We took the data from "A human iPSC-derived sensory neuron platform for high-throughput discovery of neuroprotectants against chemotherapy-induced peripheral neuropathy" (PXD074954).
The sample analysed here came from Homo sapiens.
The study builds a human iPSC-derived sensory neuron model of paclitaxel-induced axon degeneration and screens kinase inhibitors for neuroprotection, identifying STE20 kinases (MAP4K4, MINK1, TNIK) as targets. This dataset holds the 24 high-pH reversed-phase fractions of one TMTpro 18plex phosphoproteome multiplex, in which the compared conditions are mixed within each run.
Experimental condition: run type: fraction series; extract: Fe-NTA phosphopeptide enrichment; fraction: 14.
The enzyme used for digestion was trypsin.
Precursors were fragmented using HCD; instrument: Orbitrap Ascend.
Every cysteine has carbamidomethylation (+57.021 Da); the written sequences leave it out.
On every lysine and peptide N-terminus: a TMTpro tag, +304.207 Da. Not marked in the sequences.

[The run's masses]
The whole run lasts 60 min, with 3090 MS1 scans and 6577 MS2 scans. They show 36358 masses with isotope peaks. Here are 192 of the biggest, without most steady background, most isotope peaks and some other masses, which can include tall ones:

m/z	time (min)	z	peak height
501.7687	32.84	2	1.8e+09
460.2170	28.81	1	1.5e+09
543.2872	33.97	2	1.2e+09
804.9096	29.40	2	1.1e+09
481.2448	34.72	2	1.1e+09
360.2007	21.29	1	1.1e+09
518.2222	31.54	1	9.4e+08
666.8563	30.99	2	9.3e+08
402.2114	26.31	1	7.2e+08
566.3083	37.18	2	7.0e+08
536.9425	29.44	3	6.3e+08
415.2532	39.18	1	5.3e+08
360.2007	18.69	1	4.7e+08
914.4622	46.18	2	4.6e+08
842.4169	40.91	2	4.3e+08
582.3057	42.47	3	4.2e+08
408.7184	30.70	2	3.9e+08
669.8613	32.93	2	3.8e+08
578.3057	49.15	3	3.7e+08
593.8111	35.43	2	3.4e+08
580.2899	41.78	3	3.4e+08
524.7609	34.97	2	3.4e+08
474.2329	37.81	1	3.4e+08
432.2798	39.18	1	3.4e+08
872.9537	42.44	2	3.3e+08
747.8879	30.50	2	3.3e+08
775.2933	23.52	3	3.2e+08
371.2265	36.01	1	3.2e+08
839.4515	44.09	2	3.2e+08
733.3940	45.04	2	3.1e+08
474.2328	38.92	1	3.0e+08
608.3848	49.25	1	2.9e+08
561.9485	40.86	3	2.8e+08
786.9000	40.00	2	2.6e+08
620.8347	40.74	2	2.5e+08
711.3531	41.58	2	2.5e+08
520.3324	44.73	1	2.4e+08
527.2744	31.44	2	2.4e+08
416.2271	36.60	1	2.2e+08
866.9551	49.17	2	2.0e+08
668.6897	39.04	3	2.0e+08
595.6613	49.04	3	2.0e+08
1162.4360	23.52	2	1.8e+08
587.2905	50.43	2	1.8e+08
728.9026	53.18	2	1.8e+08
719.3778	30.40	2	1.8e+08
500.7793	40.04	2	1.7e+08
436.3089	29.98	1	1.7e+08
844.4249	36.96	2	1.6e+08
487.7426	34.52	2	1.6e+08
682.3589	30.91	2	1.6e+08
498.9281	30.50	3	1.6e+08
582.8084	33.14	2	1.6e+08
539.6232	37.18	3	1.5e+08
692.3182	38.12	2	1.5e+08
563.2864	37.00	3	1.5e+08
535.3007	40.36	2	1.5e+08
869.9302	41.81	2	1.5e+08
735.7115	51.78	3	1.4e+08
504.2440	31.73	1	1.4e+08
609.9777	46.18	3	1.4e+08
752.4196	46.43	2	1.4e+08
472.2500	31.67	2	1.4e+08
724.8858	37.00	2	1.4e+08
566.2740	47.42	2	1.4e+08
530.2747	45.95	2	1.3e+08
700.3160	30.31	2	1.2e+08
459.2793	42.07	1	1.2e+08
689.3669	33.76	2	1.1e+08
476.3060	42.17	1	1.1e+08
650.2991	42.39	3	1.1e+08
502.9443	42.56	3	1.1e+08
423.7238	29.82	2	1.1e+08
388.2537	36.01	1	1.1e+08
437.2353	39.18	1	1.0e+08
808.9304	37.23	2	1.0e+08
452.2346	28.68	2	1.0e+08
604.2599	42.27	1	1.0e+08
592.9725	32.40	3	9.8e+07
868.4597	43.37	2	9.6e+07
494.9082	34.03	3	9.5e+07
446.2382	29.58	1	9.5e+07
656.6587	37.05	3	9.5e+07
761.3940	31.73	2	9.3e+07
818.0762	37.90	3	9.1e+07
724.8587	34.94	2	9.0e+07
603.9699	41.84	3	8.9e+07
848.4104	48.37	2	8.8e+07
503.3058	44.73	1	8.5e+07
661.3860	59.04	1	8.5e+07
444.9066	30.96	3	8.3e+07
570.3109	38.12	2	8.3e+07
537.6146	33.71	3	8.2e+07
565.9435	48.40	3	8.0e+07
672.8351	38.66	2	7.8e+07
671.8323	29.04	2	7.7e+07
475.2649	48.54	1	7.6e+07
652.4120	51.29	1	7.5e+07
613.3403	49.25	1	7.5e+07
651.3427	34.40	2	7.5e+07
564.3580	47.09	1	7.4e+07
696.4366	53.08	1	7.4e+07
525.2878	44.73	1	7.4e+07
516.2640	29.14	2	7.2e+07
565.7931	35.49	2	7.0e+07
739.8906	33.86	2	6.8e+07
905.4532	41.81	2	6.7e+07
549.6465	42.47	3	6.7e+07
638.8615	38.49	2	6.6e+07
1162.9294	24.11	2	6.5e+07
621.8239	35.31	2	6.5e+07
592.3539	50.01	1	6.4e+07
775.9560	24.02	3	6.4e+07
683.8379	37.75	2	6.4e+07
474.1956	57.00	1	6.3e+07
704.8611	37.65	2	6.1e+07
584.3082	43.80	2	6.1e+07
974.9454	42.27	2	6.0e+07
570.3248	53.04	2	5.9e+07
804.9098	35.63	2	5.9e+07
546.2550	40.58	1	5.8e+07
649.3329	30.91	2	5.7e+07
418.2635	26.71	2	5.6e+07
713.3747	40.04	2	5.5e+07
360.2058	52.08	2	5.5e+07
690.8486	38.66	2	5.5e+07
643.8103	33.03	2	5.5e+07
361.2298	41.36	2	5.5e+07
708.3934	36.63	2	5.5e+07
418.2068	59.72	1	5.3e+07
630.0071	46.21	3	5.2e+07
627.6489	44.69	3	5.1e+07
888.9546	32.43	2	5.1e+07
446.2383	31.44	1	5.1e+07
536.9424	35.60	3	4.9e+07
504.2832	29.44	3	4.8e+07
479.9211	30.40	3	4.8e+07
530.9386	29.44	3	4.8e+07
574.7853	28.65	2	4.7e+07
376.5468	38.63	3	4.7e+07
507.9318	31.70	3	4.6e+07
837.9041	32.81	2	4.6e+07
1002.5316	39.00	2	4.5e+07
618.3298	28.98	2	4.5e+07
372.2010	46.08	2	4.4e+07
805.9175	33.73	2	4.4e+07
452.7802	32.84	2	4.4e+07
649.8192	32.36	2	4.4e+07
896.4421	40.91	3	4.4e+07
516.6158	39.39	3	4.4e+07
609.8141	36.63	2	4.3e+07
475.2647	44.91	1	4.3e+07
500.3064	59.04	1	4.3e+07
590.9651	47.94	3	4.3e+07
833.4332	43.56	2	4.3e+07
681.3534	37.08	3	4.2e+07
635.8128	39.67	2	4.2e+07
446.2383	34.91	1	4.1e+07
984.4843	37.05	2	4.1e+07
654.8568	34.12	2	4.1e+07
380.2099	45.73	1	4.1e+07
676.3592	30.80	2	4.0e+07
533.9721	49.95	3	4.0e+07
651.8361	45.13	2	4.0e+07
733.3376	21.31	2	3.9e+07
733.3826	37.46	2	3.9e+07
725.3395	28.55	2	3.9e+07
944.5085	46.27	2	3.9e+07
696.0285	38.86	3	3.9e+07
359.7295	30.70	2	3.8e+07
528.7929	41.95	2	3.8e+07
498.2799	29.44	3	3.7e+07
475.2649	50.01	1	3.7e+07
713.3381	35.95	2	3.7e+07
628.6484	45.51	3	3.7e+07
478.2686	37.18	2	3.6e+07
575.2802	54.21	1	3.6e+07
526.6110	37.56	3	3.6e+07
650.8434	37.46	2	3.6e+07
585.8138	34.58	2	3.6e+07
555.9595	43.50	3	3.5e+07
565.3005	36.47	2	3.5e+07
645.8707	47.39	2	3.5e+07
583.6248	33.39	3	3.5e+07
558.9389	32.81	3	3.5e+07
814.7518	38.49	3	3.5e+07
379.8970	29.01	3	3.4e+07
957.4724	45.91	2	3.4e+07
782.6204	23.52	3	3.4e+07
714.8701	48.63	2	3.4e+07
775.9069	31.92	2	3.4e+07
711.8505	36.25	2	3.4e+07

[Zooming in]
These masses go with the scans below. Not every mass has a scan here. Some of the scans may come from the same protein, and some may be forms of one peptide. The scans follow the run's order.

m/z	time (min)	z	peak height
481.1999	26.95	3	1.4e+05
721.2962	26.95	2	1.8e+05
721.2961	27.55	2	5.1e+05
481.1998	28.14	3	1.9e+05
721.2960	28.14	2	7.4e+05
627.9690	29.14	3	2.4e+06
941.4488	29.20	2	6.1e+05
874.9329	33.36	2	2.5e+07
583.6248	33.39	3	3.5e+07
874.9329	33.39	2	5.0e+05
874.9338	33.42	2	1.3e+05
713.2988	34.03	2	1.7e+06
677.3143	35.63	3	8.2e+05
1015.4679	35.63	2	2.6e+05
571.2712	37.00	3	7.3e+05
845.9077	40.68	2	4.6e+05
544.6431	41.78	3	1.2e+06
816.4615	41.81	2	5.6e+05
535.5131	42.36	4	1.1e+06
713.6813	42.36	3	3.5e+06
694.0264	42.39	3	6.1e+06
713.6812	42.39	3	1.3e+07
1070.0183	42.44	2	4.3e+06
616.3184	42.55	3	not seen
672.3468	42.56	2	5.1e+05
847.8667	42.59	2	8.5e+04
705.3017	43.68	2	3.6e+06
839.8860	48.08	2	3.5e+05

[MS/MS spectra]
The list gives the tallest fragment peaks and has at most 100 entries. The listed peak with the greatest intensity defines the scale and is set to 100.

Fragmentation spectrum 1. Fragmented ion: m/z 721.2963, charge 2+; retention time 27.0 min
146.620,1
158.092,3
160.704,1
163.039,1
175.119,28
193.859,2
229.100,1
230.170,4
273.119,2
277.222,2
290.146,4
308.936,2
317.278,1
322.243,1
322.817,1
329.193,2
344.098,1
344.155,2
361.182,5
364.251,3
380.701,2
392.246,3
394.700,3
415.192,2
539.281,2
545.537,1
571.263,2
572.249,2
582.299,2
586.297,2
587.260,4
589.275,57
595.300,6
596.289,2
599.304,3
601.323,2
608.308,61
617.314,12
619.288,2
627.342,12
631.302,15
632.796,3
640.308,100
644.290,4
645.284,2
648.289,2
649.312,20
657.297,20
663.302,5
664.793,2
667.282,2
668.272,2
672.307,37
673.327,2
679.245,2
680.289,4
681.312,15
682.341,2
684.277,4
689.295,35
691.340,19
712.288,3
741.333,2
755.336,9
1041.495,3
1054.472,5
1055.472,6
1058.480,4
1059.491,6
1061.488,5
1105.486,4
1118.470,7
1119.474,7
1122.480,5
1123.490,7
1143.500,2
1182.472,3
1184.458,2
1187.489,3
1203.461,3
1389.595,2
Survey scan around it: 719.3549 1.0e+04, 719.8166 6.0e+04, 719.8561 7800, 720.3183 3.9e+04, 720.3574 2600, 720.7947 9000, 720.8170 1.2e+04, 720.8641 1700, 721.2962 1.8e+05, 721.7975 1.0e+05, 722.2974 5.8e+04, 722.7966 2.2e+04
Fragment ions: 158.09 y1-NH3+, 175.12 y1+, 273.12 y2-NH3+, 290.15 y2+, 344.16 y3-NH3+, 361.18 y3+, 364.25 a1+, 392.25 b1+, 539.28 b2+, 571.26 y5-H2O+, 572.25 y5-NH3+, 589.28 y5+, 672.31 precursor-H3PO4++, 689.30 precursor-CH4SO++, 712.29 precursor-H2O++, 755.34 b4-H3PO4+, 1054.47 b7-H3PO4+, 1055.47 b7-H3PO4+ iso1
Interpretation: SM[Oxidation]M[Oxidation]S[Phospho]PMADR (confident)

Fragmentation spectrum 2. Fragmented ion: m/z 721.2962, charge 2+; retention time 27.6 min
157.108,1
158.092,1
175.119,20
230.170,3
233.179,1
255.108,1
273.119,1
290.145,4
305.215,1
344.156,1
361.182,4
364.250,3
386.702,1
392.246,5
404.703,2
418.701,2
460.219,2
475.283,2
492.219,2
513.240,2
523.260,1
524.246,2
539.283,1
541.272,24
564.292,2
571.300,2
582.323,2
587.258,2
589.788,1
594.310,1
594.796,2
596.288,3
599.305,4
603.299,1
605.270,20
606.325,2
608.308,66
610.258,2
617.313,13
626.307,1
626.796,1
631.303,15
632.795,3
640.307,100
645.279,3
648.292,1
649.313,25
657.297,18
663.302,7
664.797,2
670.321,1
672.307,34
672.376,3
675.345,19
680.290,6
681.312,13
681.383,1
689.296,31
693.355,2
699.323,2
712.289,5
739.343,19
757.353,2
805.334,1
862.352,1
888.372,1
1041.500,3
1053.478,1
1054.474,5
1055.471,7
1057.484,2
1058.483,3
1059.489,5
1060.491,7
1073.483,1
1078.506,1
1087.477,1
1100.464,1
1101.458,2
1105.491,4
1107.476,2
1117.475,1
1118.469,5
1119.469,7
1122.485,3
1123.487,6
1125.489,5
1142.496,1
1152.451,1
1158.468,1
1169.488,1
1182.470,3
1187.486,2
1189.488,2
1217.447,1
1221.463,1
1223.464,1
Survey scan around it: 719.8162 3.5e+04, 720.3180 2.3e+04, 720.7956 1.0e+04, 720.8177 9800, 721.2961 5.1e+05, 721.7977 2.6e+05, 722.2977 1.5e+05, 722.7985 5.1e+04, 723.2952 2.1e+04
Same precursor as scan 1. A modification may sit on another residue here, which would move the fragments between the two sites. Recurring here: that scan's b1+, b2+, y1+, y2+ and y3+.
Fragment ions: 157.11 y1-H2O+, 158.09 y1-NH3+, 175.12 y1+, 273.12 y2-NH3+, 290.15 y2+, 305.22 cleaved tag, 344.16 y3-NH3+, 361.18 y3+, 364.25 a1+, 392.25 b1+, 475.28 b2-CH4SO+, 539.28 b2+, 541.27 y5-CH4SO+, 587.26 y5-H2O+, 605.27 y5+, 606.33 b3-CH4SO+, 670.32 b3+, 672.31 precursor-H3PO4++, 689.30 precursor-CH4SO++, 712.29 precursor-H2O++, 739.34 b4-H3PO4+, 805.33 y7-H3PO4+, 1054.47 b7-H3PO4+, 1055.47 b7-H3PO4+ iso1, 1152.45 b7+, 1169.49 b8-H3PO4+
Interpretation: SM[Oxidation]MS[Phospho]PM[Oxidation]ADR (confident)

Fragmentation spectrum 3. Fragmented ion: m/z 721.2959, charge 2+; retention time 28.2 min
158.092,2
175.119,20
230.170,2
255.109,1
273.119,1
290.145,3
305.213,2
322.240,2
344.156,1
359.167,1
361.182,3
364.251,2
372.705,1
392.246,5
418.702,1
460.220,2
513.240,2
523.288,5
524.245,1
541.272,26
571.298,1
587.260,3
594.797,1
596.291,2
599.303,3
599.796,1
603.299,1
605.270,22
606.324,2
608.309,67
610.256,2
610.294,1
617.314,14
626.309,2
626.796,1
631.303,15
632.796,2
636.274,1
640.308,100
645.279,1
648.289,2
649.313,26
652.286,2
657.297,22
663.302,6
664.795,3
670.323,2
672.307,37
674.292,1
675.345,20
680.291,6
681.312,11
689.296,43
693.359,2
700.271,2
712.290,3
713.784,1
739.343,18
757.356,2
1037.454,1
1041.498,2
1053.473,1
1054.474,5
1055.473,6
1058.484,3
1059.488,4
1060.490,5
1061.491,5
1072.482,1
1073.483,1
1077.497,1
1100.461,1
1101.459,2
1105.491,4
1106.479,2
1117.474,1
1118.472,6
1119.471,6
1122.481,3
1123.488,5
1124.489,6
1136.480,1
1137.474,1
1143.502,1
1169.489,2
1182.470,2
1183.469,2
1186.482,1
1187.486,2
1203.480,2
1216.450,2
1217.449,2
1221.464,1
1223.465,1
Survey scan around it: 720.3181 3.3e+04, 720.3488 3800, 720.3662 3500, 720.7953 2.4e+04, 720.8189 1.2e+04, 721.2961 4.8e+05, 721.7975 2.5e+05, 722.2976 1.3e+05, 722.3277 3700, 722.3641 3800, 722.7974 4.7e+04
The same precursor as scan 2. A modification may sit on another residue here, which would move the fragments between the two sites. The peaks in common include scan 2's b1+, b3+, y1+, y2+, y3+ and y5+.
Fragment ions: 158.09 y1-NH3+, 175.12 y1+, 273.12 y2-NH3+, 290.15 y2+, 305.21 cleaved tag, 344.16 y3-NH3+, 361.18 y3+, 364.25 a1+, 392.25 b1+, 523.29 b2+, 541.27 y5-CH4SO+, 587.26 y5-H2O+, 605.27 y5+, 606.32 b3-CH4SO+, 670.32 b3+, 672.31 precursor-H3PO4++, 674.29 y6-H3PO4+, 689.30 precursor-CH4SO++, 712.29 precursor-H2O++, 739.34 b4-H3PO4+, 1054.47 b7-H3PO4+, 1055.47 b7-H3PO4+ iso1, 1169.49 b8-H3PO4+, 1203.48 b8-CH4SO+
Interpretation: SMM[Oxidation]S[Phospho]PM[Oxidation]ADR (probable)

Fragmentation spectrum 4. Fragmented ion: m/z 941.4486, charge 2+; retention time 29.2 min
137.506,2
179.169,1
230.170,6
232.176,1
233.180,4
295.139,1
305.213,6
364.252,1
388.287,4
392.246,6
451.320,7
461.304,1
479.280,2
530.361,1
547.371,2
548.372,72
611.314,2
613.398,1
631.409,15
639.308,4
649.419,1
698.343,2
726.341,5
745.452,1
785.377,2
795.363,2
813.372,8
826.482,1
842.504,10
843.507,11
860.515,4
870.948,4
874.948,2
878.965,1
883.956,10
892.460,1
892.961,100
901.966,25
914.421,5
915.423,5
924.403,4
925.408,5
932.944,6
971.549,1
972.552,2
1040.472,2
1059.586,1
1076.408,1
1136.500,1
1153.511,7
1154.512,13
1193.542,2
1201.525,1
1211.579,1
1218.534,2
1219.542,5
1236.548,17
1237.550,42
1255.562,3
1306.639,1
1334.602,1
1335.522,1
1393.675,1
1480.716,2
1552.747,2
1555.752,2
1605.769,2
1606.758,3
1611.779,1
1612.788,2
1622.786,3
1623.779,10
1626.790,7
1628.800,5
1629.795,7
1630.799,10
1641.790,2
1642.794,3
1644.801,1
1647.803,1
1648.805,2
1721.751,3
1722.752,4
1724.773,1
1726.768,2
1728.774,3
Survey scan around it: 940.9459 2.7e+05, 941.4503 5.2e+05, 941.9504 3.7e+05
Fragment ions: 305.21 cleaved tag, 364.25 a1+, 392.25 b1+, 451.32 y1+, 479.28 b2+, 530.36 y2-H2O+, 548.37 y2+, 611.31 a3+, 631.41 y3-H3PO4+, 639.31 b3+, 698.34 a4+, 726.34 b4+, 745.45 y4-H3PO4+, 785.38 a5+, 795.36 b5-H2O+, 813.37 b5+, 842.50 y5-H3PO4+, 892.46 precursor-H3PO4++, 924.40 b6-H2O+, 925.41 b6-H2O+ iso1, 932.94 precursor-NH3++, 971.55 y6-H3PO4+, 1153.51 b8+, 1236.55 b9-H3PO4+
Interpretation: SSCSSEPNT[Phospho]PK (confident)

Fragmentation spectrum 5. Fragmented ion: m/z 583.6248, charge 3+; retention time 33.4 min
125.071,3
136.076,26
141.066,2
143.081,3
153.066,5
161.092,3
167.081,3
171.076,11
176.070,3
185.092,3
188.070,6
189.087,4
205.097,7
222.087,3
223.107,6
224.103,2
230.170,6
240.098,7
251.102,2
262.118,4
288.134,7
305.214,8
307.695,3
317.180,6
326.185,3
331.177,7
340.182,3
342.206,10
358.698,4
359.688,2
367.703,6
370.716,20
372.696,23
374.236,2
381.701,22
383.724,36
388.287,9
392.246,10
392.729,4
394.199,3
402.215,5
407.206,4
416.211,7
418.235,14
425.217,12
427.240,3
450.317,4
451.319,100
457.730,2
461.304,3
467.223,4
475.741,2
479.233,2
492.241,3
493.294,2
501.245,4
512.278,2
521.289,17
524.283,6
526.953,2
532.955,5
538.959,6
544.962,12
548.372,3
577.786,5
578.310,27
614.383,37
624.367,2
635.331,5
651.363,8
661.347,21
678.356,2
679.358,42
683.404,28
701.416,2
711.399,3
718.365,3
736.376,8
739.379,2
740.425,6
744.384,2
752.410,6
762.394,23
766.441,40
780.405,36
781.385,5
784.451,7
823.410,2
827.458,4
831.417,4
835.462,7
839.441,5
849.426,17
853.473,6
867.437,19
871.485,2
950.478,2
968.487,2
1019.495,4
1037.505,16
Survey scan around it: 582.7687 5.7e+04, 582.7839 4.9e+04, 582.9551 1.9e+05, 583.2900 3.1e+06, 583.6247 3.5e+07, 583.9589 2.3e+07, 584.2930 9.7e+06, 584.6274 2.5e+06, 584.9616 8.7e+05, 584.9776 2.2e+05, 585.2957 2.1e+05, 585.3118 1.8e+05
Fragment ions: 136.08 Y immonium, 161.09 TS-CO internal, 171.08 TS-H2O internal, 189.09 TS internal, 305.21 cleaved tag, 307.70 y2++, 342.21 y3-H3PO4++, 392.25 b1+, 392.73 y4-H3PO4++, 451.32 y1+, 493.29 a2+, 521.29 b2+, 578.31 b3+, 614.38 y2+, 651.36 a4+, 661.35 b4-H2O+, 679.36 b4+, 683.40 y3-H3PO4+, 752.41 a5+, 762.39 b5-H2O+, 780.41 b5+, 781.39 y3+, 784.45 y4-H3PO4+, 839.44 a6+, 849.43 b6-H2O+, 867.44 b6+, 871.49 y5-H3PO4+, 950.48 b7-H2O+, 968.49 b7+, 1037.51 b8-H3PO4+
Interpretation: SEGTTSTS[Phospho]YK (confident)

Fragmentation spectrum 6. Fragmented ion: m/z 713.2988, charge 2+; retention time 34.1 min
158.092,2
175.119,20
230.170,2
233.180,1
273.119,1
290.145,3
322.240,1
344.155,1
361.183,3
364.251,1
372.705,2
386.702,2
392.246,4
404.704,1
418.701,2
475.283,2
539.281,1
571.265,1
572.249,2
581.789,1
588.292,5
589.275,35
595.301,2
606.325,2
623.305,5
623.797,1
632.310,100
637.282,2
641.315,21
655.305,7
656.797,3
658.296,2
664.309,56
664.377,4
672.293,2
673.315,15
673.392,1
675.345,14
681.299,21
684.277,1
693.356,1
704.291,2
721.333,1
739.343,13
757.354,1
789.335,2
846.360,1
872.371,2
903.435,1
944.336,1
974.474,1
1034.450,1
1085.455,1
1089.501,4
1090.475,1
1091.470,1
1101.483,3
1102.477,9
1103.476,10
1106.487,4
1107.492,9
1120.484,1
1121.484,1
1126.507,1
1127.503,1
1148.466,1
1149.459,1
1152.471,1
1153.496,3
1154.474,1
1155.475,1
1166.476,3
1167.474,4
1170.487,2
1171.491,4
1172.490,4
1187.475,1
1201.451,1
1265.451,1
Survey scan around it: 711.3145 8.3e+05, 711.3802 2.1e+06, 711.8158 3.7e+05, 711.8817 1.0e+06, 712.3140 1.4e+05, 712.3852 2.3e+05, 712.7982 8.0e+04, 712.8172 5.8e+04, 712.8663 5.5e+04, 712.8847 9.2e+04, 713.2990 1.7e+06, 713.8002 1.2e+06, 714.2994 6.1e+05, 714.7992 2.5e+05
Against scan 3, this peptide measures about 15.99 Da lighter. The peaks in common include scan 3's b1+, y1+, y2+ and y3+. Shifted by that mass: that scan's y5+ to 589.28.
Fragment ions: 158.09 y1-NH3+, 175.12 y1+, 273.12 y2-NH3+, 290.15 y2+, 344.16 y3-NH3+, 361.18 y3+, 364.25 a1+, 392.25 b1+, 475.28 b2-CH4SO+, 539.28 b2+, 571.27 y5-H2O+, 572.25 y5-NH3+, 589.28 y5+, 606.33 b3-CH4SO+, 658.30 y6-H3PO4+, 664.31 precursor-H3PO4++, 681.30 precursor-CH4SO++, 704.29 precursor-H2O++, 739.34 b4-H3PO4+, 789.34 y7-H3PO4+, 1153.50 b8-H3PO4+, 1187.48 b8-CH4SO+
Interpretation: SM[Oxidation]MS[Phospho]PMADR (confident)

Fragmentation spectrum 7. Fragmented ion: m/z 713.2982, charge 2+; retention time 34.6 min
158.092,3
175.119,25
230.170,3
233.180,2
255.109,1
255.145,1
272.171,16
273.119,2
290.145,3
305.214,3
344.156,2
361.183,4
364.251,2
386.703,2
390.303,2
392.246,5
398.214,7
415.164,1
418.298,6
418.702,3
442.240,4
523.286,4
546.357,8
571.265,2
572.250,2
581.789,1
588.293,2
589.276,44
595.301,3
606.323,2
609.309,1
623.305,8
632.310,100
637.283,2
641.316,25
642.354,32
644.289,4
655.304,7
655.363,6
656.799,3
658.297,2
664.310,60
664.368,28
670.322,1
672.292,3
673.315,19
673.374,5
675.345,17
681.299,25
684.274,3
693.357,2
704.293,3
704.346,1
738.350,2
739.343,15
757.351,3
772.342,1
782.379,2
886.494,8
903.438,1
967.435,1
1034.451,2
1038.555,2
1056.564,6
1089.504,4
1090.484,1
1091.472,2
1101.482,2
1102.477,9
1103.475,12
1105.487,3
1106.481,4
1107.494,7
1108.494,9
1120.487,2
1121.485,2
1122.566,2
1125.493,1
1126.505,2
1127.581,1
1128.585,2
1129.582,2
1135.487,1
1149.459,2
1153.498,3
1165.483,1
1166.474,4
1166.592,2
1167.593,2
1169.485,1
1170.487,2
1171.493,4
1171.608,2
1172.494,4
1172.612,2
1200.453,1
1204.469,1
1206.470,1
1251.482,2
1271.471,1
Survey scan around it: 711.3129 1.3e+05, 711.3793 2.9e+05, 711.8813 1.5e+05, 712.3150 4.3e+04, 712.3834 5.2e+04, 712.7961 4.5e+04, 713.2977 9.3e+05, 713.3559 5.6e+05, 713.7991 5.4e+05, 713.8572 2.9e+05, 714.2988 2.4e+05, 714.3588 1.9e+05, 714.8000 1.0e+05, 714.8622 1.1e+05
The same precursor as scan 6. A modification may sit on another residue here, which would move the fragments between the two sites. The peaks in common include scan 6's b1+, y1+, y2+, y3+ and y5+.
Fragment ions: 158.09 y1-NH3+, 175.12 y1+, 273.12 y2-NH3+, 290.15 y2+, 305.21 cleaved tag, 344.16 y3-NH3+, 361.18 y3+, 364.25 a1+, 392.25 b1+, 415.16 PMAD internal, 523.29 b2+, 571.27 y5-H2O+, 572.25 y5-NH3+, 589.28 y5+, 606.32 b3-CH4SO+, 658.30 y6-H3PO4+, 664.31 precursor-H3PO4++, 670.32 b3+, 681.30 precursor-CH4SO++, 704.29 precursor-H2O++, 739.34 b4-H3PO4+, 967.44 b6-H3PO4+, 1153.50 b8-H3PO4+, 1251.48 b8+
Interpretation: SMM[Oxidation]S[Phospho]PMADR (probable)

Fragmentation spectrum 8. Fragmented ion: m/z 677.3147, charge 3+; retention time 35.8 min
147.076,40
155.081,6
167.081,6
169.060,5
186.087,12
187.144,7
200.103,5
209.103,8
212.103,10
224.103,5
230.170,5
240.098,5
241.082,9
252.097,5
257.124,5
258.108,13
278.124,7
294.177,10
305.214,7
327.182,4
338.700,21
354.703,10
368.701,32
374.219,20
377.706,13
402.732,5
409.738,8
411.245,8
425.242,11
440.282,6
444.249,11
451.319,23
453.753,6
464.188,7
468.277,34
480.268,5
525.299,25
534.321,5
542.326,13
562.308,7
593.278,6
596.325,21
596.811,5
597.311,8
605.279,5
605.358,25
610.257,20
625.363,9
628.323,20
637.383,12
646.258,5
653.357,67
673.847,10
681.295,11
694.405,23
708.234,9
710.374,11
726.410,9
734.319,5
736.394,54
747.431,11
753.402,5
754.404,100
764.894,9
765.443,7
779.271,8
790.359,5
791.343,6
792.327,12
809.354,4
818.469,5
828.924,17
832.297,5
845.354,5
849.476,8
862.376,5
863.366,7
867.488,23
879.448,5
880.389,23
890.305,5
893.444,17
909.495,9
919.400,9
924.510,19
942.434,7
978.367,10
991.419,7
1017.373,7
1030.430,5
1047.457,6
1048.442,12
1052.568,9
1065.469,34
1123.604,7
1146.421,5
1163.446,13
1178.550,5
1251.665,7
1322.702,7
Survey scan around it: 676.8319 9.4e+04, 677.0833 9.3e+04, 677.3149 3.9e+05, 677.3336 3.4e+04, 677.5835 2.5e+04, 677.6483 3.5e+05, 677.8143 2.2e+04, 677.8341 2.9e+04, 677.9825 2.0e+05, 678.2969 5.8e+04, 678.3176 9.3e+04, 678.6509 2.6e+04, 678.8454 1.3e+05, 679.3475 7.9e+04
Fragment ions: 147.08 y1+, 186.09 GQ internal, 200.10 QA internal, 209.10 AH internal, 257.12 GQA internal, 258.11 y2-H2O+, 305.21 cleaved tag, 440.28 a1+, 468.28 b1+, 525.30 b2+, 610.26 y5-H3PO4+, 625.36 a3+, 653.36 b3+, 681.30 y6-H3PO4+, 708.23 y5+, 726.41 a4+, 736.39 b4-H2O+, 754.40 b4+, 764.89 b12-H3PO4++, 779.27 y6+, 809.35 y7-H3PO4+, 828.92 b13-H3PO4++, 849.48 b5-H2O+, 867.49 b5+, 880.39 y8-H3PO4+, 890.31 y7-NH3+, 893.44 b14-H3PO4++, 924.51 b6+, 942.43 b14++, 978.37 y8+, 1052.57 b7+, 1065.47 y10-H3PO4+, 1123.60 b8+, 1146.42 y10-NH3+, 1163.45 y10+, 1178.55 y11-H3PO4+, 1251.67 b9+, 1322.70 b10+
Interpretation: YGQTLGQAQAHS[Phospho]QEQ (confident)

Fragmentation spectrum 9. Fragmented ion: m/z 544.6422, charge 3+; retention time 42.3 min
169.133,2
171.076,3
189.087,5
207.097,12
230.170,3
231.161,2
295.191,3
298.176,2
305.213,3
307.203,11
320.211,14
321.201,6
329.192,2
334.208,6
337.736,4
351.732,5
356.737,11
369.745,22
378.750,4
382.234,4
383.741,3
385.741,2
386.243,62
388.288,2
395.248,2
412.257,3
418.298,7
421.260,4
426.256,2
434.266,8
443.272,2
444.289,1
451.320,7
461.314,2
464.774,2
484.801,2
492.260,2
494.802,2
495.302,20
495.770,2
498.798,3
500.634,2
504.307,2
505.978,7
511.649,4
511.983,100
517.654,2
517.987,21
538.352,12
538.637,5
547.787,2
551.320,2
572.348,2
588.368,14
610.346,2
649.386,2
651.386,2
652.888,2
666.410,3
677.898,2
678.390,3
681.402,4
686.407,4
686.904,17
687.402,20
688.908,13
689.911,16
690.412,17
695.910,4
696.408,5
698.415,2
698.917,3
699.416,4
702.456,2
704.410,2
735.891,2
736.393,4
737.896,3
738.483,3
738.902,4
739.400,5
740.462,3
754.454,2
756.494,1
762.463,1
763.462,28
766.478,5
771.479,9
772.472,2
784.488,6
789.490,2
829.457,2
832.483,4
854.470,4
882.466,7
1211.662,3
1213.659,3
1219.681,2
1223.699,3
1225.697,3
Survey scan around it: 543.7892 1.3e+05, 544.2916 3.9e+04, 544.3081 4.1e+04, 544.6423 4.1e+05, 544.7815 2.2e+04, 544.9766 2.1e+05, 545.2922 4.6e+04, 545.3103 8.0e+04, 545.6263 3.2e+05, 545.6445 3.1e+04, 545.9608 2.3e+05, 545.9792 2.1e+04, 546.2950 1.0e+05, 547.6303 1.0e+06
Fragment ions: 231.16 b1++, 295.19 b2++, 305.21 cleaved tag, 351.73 b3++, 382.23 y4++, 386.24 b4-H3PO4++, 451.32 y1+, 461.31 b1+, 498.80 b6-H3PO4++, 511.98 precursor-H3PO4+++, 538.35 y2+, 538.64 precursor-H2O+++, 547.79 b6++, 572.35 b2-NH3+, 649.39 y3-NH3+, 666.41 y3+, 702.46 b3+, 763.46 y4+, 771.48 b4-H3PO4+, 832.48 y5-H3PO4+
Interpretation: RQLS[Phospho]PQSK (confident)

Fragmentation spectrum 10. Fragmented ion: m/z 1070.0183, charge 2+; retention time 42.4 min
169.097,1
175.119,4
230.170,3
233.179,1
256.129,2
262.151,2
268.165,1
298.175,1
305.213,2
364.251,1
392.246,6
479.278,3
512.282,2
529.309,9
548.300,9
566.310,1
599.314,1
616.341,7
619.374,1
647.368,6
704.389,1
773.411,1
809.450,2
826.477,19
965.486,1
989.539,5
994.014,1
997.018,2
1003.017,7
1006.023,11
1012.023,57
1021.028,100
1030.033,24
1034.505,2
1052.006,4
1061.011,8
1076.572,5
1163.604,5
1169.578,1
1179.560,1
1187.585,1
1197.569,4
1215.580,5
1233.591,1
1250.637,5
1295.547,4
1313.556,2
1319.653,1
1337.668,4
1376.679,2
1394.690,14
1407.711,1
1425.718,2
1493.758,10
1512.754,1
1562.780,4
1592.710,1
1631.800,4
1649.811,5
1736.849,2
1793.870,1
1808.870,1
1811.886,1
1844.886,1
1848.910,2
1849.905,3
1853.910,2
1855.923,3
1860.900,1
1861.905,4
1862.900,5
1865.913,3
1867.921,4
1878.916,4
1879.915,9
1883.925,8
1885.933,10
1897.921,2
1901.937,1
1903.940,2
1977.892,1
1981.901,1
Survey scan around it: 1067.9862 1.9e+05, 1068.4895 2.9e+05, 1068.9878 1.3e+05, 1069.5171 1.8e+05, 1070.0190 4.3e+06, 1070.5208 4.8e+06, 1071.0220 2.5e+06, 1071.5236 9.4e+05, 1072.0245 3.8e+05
Fragment ions: 169.10 PA internal, 175.12 y1+, 256.13 SPA internal, 262.15 y2+, 268.17 PAV internal, 298.18 PIS internal, 305.21 cleaved tag, 364.25 a1+, 392.25 b1+, 479.28 b2+, 512.28 y5-NH3+, 529.31 y5+, 548.30 b3-H3PO4+, 599.31 y6-NH3+, 616.34 y6+, 647.37 b4-H3PO4+, 704.39 b5-H3PO4+, 809.45 y8-NH3+, 826.48 y8+, 965.49 b8-H3PO4+, 989.54 y9+, 1021.03 precursor-H3PO4++, 1061.01 precursor-H2O++, 1076.57 y10+, 1163.60 y11+, 1215.58 b10-H3PO4+, 1250.64 y12+, 1295.55 b10-H2O+, 1313.56 b10+, 1319.65 y13-H2O+, 1337.67 y13+, 1376.68 y14-H2O+, 1394.69 y14+, 1425.72 b12-H3PO4+, 1493.76 y15+, 1512.75 b13-H3PO4+, 1562.78 y16-H3PO4+, 1592.71 b13-H2O+, 1649.81 y17-H3PO4+
Interpretation: SSS[Phospho]VGSSSSYPISPAVSR (confident)

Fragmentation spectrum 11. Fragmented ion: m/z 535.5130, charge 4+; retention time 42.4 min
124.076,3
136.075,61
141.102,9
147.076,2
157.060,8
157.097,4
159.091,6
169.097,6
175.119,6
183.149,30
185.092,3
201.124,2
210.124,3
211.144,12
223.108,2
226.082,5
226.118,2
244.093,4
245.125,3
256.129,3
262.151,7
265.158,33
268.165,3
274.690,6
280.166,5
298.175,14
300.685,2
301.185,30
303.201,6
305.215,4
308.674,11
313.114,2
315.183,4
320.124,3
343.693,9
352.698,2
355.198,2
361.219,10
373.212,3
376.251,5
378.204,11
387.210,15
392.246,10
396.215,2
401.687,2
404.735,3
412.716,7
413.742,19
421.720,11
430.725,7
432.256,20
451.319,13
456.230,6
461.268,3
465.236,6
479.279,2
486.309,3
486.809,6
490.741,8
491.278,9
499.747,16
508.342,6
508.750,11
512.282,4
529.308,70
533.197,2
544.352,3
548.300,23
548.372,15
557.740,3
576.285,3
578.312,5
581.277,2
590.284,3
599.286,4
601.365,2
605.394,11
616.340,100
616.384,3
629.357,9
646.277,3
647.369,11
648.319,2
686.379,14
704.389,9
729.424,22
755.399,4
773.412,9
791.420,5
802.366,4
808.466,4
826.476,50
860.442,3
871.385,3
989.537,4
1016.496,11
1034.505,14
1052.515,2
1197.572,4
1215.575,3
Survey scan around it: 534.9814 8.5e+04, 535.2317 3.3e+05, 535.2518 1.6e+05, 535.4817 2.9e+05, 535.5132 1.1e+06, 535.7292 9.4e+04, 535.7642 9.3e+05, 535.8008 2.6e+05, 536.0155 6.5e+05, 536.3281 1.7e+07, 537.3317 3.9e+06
The same neutral mass as scan 10, at another charge and at about the same time. The peaks in common include scan 10's b1+, b2+, y1+, y2+, y5+, y6+, y8+ and y9+.
Fragment ions: 136.08 Y immonium, 141.10 PA-CO internal, 157.10 VG internal, 169.10 PA internal, 175.12 y1+, 183.15 PI-CO internal, 185.09 SP internal, 201.12 IS internal, 211.14 PI internal, 245.13 y2-NH3+, 256.13 SPA internal, 262.15 y2+, 265.16 y5++, 268.17 PAV internal, 280.17 PIS-H2O internal, 298.18 PIS internal, 305.22 cleaved tag, 308.67 y6++, 355.20 SPAV internal, 361.22 y3+, 392.25 b1+, 404.74 y8-H2O++, 413.74 y8++, 432.26 y4+, 461.27 b2-H2O+, 479.28 b2+, 512.28 y5-NH3+, 529.31 y5+, 548.30 b3-H3PO4+, 616.34 y6+, 646.28 b3+, 647.37 b4-H3PO4+, 704.39 b5-H3PO4+, 729.42 y7+, 791.42 b6-H3PO4+, 802.37 b5+, 808.47 y8-H2O+, 826.48 y8+, 871.39 b6-H2O+, 989.54 y9+, 1052.52 b9-H3PO4+, 1215.58 b10-H3PO4+
Interpretation: SSS[Phospho]VGSSSSYPISPAVSR (probable); SS[Phospho]SVGSSSSYPISPAVSR (unlikely)
Localization is not certain.

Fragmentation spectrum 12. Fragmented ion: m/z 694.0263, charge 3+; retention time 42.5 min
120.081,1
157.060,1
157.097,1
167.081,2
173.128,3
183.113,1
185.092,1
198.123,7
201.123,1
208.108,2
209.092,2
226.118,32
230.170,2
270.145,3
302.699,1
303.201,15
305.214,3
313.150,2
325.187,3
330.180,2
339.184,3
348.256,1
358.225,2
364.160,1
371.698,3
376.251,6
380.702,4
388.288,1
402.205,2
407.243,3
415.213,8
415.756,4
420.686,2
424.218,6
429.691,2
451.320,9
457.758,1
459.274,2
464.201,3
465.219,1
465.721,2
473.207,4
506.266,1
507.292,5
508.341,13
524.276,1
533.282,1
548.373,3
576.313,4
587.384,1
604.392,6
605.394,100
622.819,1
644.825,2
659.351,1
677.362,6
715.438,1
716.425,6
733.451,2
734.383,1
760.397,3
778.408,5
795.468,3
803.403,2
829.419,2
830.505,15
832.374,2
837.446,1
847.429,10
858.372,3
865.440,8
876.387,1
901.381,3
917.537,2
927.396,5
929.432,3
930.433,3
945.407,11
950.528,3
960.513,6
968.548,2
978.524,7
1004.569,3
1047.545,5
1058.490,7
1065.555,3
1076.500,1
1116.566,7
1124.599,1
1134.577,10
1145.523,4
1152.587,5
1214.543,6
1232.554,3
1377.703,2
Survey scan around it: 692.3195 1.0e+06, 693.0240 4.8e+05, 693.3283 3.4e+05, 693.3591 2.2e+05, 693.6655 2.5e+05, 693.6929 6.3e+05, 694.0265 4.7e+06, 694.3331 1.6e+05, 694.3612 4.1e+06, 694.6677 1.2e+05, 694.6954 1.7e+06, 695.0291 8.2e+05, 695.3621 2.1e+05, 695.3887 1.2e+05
Fragment ions: 157.10 SP-CO internal, 167.08 SP-H2O internal, 173.13 SI-CO internal, 183.11 SI-H2O internal, 185.09 SP internal, 198.12 PQ-CO internal, 201.12 SI internal, 226.12 PQ internal, 303.20 y3++, 305.21 cleaved tag, 313.15 SPQ internal, 348.26 a1+, 376.25 b1+, 407.24 y5-NH3++, 415.76 y5++, 451.32 y1+, 459.27 y6++, 507.29 b2+, 508.34 y2+, 576.31 b3-H3PO4+, 587.38 y3-H2O+, 605.39 y3+, 677.36 b4-H3PO4+, 715.44 y4-H2O+, 716.43 y4-NH3+, 733.45 y4+, 778.41 b5-H3PO4+, 830.51 y5+, 858.37 b5-H2O+, 865.44 b6-H3PO4+, 876.39 b5+, 917.54 y6+, 945.41 b6-H2O+, 978.52 b7-H3PO4+, 1004.57 y7+, 1058.49 b7-H2O+, 1065.56 b8-H3PO4+, 1076.50 b7+, 1145.52 b8-H2O+, 1152.59 b9-H3PO4+, 1232.55 b9-H2O+, 1377.70 b11-H3PO4+
Interpretation: AMS[Phospho]TTSISSPQPGK (probable)

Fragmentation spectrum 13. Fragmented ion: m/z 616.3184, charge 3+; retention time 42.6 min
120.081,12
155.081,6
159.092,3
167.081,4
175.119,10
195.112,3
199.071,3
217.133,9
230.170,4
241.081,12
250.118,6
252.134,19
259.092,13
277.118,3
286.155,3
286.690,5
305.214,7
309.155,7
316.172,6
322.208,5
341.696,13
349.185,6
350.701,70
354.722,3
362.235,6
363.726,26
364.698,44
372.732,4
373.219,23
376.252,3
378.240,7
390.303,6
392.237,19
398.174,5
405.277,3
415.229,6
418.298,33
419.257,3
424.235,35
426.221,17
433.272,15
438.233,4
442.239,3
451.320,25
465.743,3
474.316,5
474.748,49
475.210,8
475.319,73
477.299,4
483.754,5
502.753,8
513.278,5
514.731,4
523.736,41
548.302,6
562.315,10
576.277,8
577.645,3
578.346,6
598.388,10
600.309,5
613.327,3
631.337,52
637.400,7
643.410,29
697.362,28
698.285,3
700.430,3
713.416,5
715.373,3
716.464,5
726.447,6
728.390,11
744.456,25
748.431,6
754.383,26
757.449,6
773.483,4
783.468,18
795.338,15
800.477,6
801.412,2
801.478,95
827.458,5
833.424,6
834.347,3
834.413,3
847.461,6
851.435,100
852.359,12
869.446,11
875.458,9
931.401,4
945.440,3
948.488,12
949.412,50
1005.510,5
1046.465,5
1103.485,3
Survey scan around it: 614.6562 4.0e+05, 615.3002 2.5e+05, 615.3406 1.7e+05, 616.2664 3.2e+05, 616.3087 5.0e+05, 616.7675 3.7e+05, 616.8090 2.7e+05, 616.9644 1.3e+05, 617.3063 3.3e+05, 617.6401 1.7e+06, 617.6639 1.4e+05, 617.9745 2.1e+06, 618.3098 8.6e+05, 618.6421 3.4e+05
Fragment ions: 155.08 GP internal, 175.12 y1+, 195.11 PP internal, 252.13 GPP internal, 305.21 cleaved tag, 309.16 GPPG internal, 349.19 y7-H3PO4++, 373.22 y3+, 390.30 a1+, 398.17 y7++, 418.30 b1+, 426.22 y9-H3PO4++, 442.24 y4-H3PO4+, 474.75 y10-H3PO4++, 475.21 y9++, 475.32 b2+, 513.28 y5-H3PO4+, 514.73 y10-H2O++, 523.74 y10++, 600.31 y6-H3PO4+, 643.41 b4+, 697.36 y7-H3PO4+, 698.29 y6+, 716.46 a5+, 726.45 b5-H2O+, 744.46 b5+, 754.38 y8-H3PO4+, 773.48 a6+, 783.47 b6-H2O+, 795.34 y7+, 801.48 b6+, 834.35 y8-H2O+, 851.44 y9-H3PO4+, 852.36 y8+, 931.40 y9-H2O+, 948.49 y10-H3PO4+, 949.41 y9+, 1005.51 y11-H3PO4+, 1046.47 y10+, 1103.49 y11+
Interpretation: LGPATGPPGPSAS[Phospho]PTR (confident)

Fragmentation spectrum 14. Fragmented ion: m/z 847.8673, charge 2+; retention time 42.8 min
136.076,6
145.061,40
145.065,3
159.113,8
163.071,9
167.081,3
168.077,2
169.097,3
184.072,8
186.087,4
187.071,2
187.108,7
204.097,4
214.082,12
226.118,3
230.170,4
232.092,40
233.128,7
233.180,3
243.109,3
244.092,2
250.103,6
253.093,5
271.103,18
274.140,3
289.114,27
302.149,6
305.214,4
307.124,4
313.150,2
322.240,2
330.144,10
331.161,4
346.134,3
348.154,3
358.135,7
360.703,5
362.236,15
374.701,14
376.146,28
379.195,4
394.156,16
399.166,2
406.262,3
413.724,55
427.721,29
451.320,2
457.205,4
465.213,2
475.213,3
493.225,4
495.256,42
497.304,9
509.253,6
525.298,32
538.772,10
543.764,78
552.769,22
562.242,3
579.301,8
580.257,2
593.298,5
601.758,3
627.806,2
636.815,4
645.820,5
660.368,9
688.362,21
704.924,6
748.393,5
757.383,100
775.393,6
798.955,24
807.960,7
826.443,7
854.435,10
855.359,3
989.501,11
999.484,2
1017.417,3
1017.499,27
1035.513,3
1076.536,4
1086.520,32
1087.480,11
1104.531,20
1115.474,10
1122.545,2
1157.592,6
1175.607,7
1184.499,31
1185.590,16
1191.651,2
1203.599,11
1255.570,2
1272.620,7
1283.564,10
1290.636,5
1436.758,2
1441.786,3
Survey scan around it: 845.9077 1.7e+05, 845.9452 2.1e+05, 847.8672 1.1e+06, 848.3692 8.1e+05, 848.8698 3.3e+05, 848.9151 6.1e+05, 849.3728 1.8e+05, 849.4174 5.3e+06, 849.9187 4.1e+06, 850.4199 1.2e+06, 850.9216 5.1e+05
Fragment ions: 136.08 Y immonium, 145.06 y2-H2O+, 159.11 SV-CO internal, 163.07 y2+, 169.10 SV-H2O internal, 187.11 SV internal, 232.09 y3-H2O+, 250.10 y3+, 274.14 SVS internal, 289.11 y4-H2O+, 305.21 cleaved tag, 307.12 y4+, 330.14 PYS-H2O internal, 331.16 SVSG internal, 348.15 PYS internal, 362.24 b1+, 376.15 y5-H2O+, 394.16 y5+, 475.21 y6-H2O+, 493.23 y6+, 497.30 a2+, 525.30 b2+, 562.24 y7-H2O+, 580.26 y7+, 660.37 a3+, 688.36 b3+, 757.38 b4-H3PO4+, 854.44 b5-H3PO4+, 855.36 b4+, 1017.50 b6-H3PO4+, 1087.48 a6+, 1104.53 b7-H3PO4+, 1115.47 b6+, 1184.50 b7-H2O+, 1203.60 b8-H3PO4+, 1283.56 b8-H2O+, 1290.64 b9-H3PO4+
Interpretation: GYYS[Phospho]PYSVSGSGS (confident)

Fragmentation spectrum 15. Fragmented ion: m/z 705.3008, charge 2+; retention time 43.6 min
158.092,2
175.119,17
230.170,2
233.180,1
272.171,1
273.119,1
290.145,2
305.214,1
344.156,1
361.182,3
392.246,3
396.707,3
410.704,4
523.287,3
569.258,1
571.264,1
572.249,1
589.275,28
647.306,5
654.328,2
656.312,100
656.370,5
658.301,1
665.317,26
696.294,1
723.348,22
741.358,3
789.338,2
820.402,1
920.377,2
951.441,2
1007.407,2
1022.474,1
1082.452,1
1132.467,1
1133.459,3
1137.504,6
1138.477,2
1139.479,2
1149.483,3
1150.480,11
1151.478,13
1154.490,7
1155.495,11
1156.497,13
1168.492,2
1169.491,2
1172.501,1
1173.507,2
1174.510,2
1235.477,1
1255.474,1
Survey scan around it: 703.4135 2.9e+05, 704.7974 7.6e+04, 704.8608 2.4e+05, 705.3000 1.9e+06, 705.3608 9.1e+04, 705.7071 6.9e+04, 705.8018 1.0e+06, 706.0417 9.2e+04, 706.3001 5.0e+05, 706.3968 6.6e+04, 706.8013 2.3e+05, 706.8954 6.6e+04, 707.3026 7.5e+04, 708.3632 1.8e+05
Against scan 7, the neutral mass is about 15.99 Da lighter. The peaks in common include scan 7's b1+, b2+, y1+, y2+, y3+ and y5+. Moved by the same mass: scan 7's b3+ to 654.33, b8+ to 1235.48.
Fragment ions: 158.09 y1-NH3+, 175.12 y1+, 273.12 y2-NH3+, 290.15 y2+, 305.21 cleaved tag, 344.16 y3-NH3+, 361.18 y3+, 392.25 b1+, 523.29 b2+, 571.26 y5-H2O+, 572.25 y5-NH3+, 589.28 y5+, 654.33 b3+, 656.31 precursor-H3PO4++, 658.30 y6-H3PO4+, 696.29 precursor-H2O++, 723.35 b4-H3PO4+, 789.34 y7-H3PO4+, 820.40 b5-H3PO4+, 920.38 y8-H3PO4+, 951.44 b6-H3PO4+, 1022.47 b7-H3PO4+, 1137.50 b8-H3PO4+, 1235.48 b8+
Interpretation: SMMS[Phospho]PMADR (confident)

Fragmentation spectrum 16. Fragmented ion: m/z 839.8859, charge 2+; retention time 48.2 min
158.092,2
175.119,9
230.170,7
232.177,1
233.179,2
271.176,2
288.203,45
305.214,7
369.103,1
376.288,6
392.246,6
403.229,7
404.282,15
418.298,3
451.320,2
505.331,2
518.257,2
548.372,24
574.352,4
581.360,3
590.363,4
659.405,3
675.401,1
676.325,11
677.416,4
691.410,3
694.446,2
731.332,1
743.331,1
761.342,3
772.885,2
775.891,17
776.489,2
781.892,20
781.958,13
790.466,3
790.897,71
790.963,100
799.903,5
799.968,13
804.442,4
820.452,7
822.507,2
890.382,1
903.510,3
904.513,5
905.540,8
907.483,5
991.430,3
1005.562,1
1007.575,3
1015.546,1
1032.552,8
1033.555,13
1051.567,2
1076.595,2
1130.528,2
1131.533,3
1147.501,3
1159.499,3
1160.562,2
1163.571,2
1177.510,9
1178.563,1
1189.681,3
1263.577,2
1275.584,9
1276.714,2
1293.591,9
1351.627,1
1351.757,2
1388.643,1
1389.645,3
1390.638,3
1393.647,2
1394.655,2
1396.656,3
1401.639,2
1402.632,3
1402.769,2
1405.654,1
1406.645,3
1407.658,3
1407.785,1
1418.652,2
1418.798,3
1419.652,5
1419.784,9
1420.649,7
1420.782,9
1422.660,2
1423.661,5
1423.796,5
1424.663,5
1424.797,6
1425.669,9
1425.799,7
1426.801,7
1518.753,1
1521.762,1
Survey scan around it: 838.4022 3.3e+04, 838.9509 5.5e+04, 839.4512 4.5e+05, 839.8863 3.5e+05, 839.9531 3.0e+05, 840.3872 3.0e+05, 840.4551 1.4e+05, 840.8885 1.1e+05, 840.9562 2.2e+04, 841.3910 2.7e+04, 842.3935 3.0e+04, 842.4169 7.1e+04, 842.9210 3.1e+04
Fragment ions: 158.09 y1-NH3+, 175.12 y1+, 271.18 y2-NH3+, 288.20 y2+, 305.21 cleaved tag, 376.29 a1+, 403.23 y3+, 404.28 b1+, 518.26 y4+, 590.36 b2+, 691.41 b3+, 761.34 y7-H3PO4+, 790.90 precursor-H3PO4++, 820.45 b4+, 890.38 y8-H3PO4+, 907.48 b5+, 991.43 y9-H3PO4+, 1177.51 y10-H3PO4+, 1178.56 b8-H3PO4+, 1293.59 b9-H3PO4+
Interpretation: VWTESSS[Phospho]DDLR (possible); VWTESS[Phospho]SDDLR (possible)
Localization is not certain.

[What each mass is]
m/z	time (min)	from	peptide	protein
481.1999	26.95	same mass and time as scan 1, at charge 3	SM[Oxidation]M[Oxidation]S[Phospho]PMADR	SON
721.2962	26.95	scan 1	SM[Oxidation]M[Oxidation]S[Phospho]PMADR	SON
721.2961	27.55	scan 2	SM[Oxidation]MS[Phospho]PM[Oxidation]ADR	SON
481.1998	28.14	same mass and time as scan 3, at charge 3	SMM[Oxidation]S[Phospho]PM[Oxidation]ADR	SON
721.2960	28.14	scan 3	SMM[Oxidation]S[Phospho]PM[Oxidation]ADR	SON
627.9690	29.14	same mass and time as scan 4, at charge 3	SSCSSEPNT[Phospho]PK	CIC
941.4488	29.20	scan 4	SSCSSEPNT[Phospho]PK	CIC
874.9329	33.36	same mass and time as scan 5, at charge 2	SEGTTSTS[Phospho]YK	ZDHHC5
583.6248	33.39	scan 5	SEGTTSTS[Phospho]YK	ZDHHC5
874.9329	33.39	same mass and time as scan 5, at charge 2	SEGTTSTS[Phospho]YK	ZDHHC5
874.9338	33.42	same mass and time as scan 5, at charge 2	SEGTTSTS[Phospho]YK	ZDHHC5
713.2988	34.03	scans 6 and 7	SM[Oxidation]MS[Phospho]PMADR	SON
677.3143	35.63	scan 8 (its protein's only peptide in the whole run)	YGQTLGQAQAHS[Phospho]QEQ	FUBP3 (rests on one peptide)
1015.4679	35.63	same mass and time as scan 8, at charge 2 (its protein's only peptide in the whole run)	YGQTLGQAQAHS[Phospho]QEQ	FUBP3 (rests on one peptide)
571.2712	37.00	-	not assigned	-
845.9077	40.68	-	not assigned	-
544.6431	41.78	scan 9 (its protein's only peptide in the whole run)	RQLS[Phospho]PQSK	ZC3H18 (rests on one peptide)
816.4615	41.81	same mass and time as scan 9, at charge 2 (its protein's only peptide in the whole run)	RQLS[Phospho]PQSK	ZC3H18 (rests on one peptide)
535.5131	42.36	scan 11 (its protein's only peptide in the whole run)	SSS[Phospho]VGSSSSYPISPAVSR (site uncertain)	PLEC (rests on one peptide)
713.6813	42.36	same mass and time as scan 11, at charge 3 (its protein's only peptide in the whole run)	SSS[Phospho]VGSSSSYPISPAVSR (site uncertain)	PLEC (rests on one peptide)
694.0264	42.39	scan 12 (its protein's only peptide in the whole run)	AMS[Phospho]TTSISSPQPGK	DBNL (rests on one peptide)
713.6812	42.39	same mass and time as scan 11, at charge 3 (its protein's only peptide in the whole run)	SSS[Phospho]VGSSSSYPISPAVSR (site uncertain)	PLEC (rests on one peptide)
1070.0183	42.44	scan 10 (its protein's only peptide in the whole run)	SSS[Phospho]VGSSSSYPISPAVSR	PLEC (rests on one peptide)
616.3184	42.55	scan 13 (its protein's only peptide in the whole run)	LGPATGPPGPSAS[Phospho]PTR	ZDHHC8 (rests on one peptide)
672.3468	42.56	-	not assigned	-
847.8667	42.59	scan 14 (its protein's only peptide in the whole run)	GYYS[Phospho]PYSVSGSGS	PLEC (rests on one peptide)
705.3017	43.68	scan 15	SMMS[Phospho]PMADR	SON
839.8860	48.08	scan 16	VWTESSS[Phospho]DDLR (site uncertain)	TRPS1

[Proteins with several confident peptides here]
- Scans 10, 11 and 14: 2 peptides of Plectin (PLEC, Q15149). These scans cover residues 4384-4401 and 4610-4622 of its 4684 residues.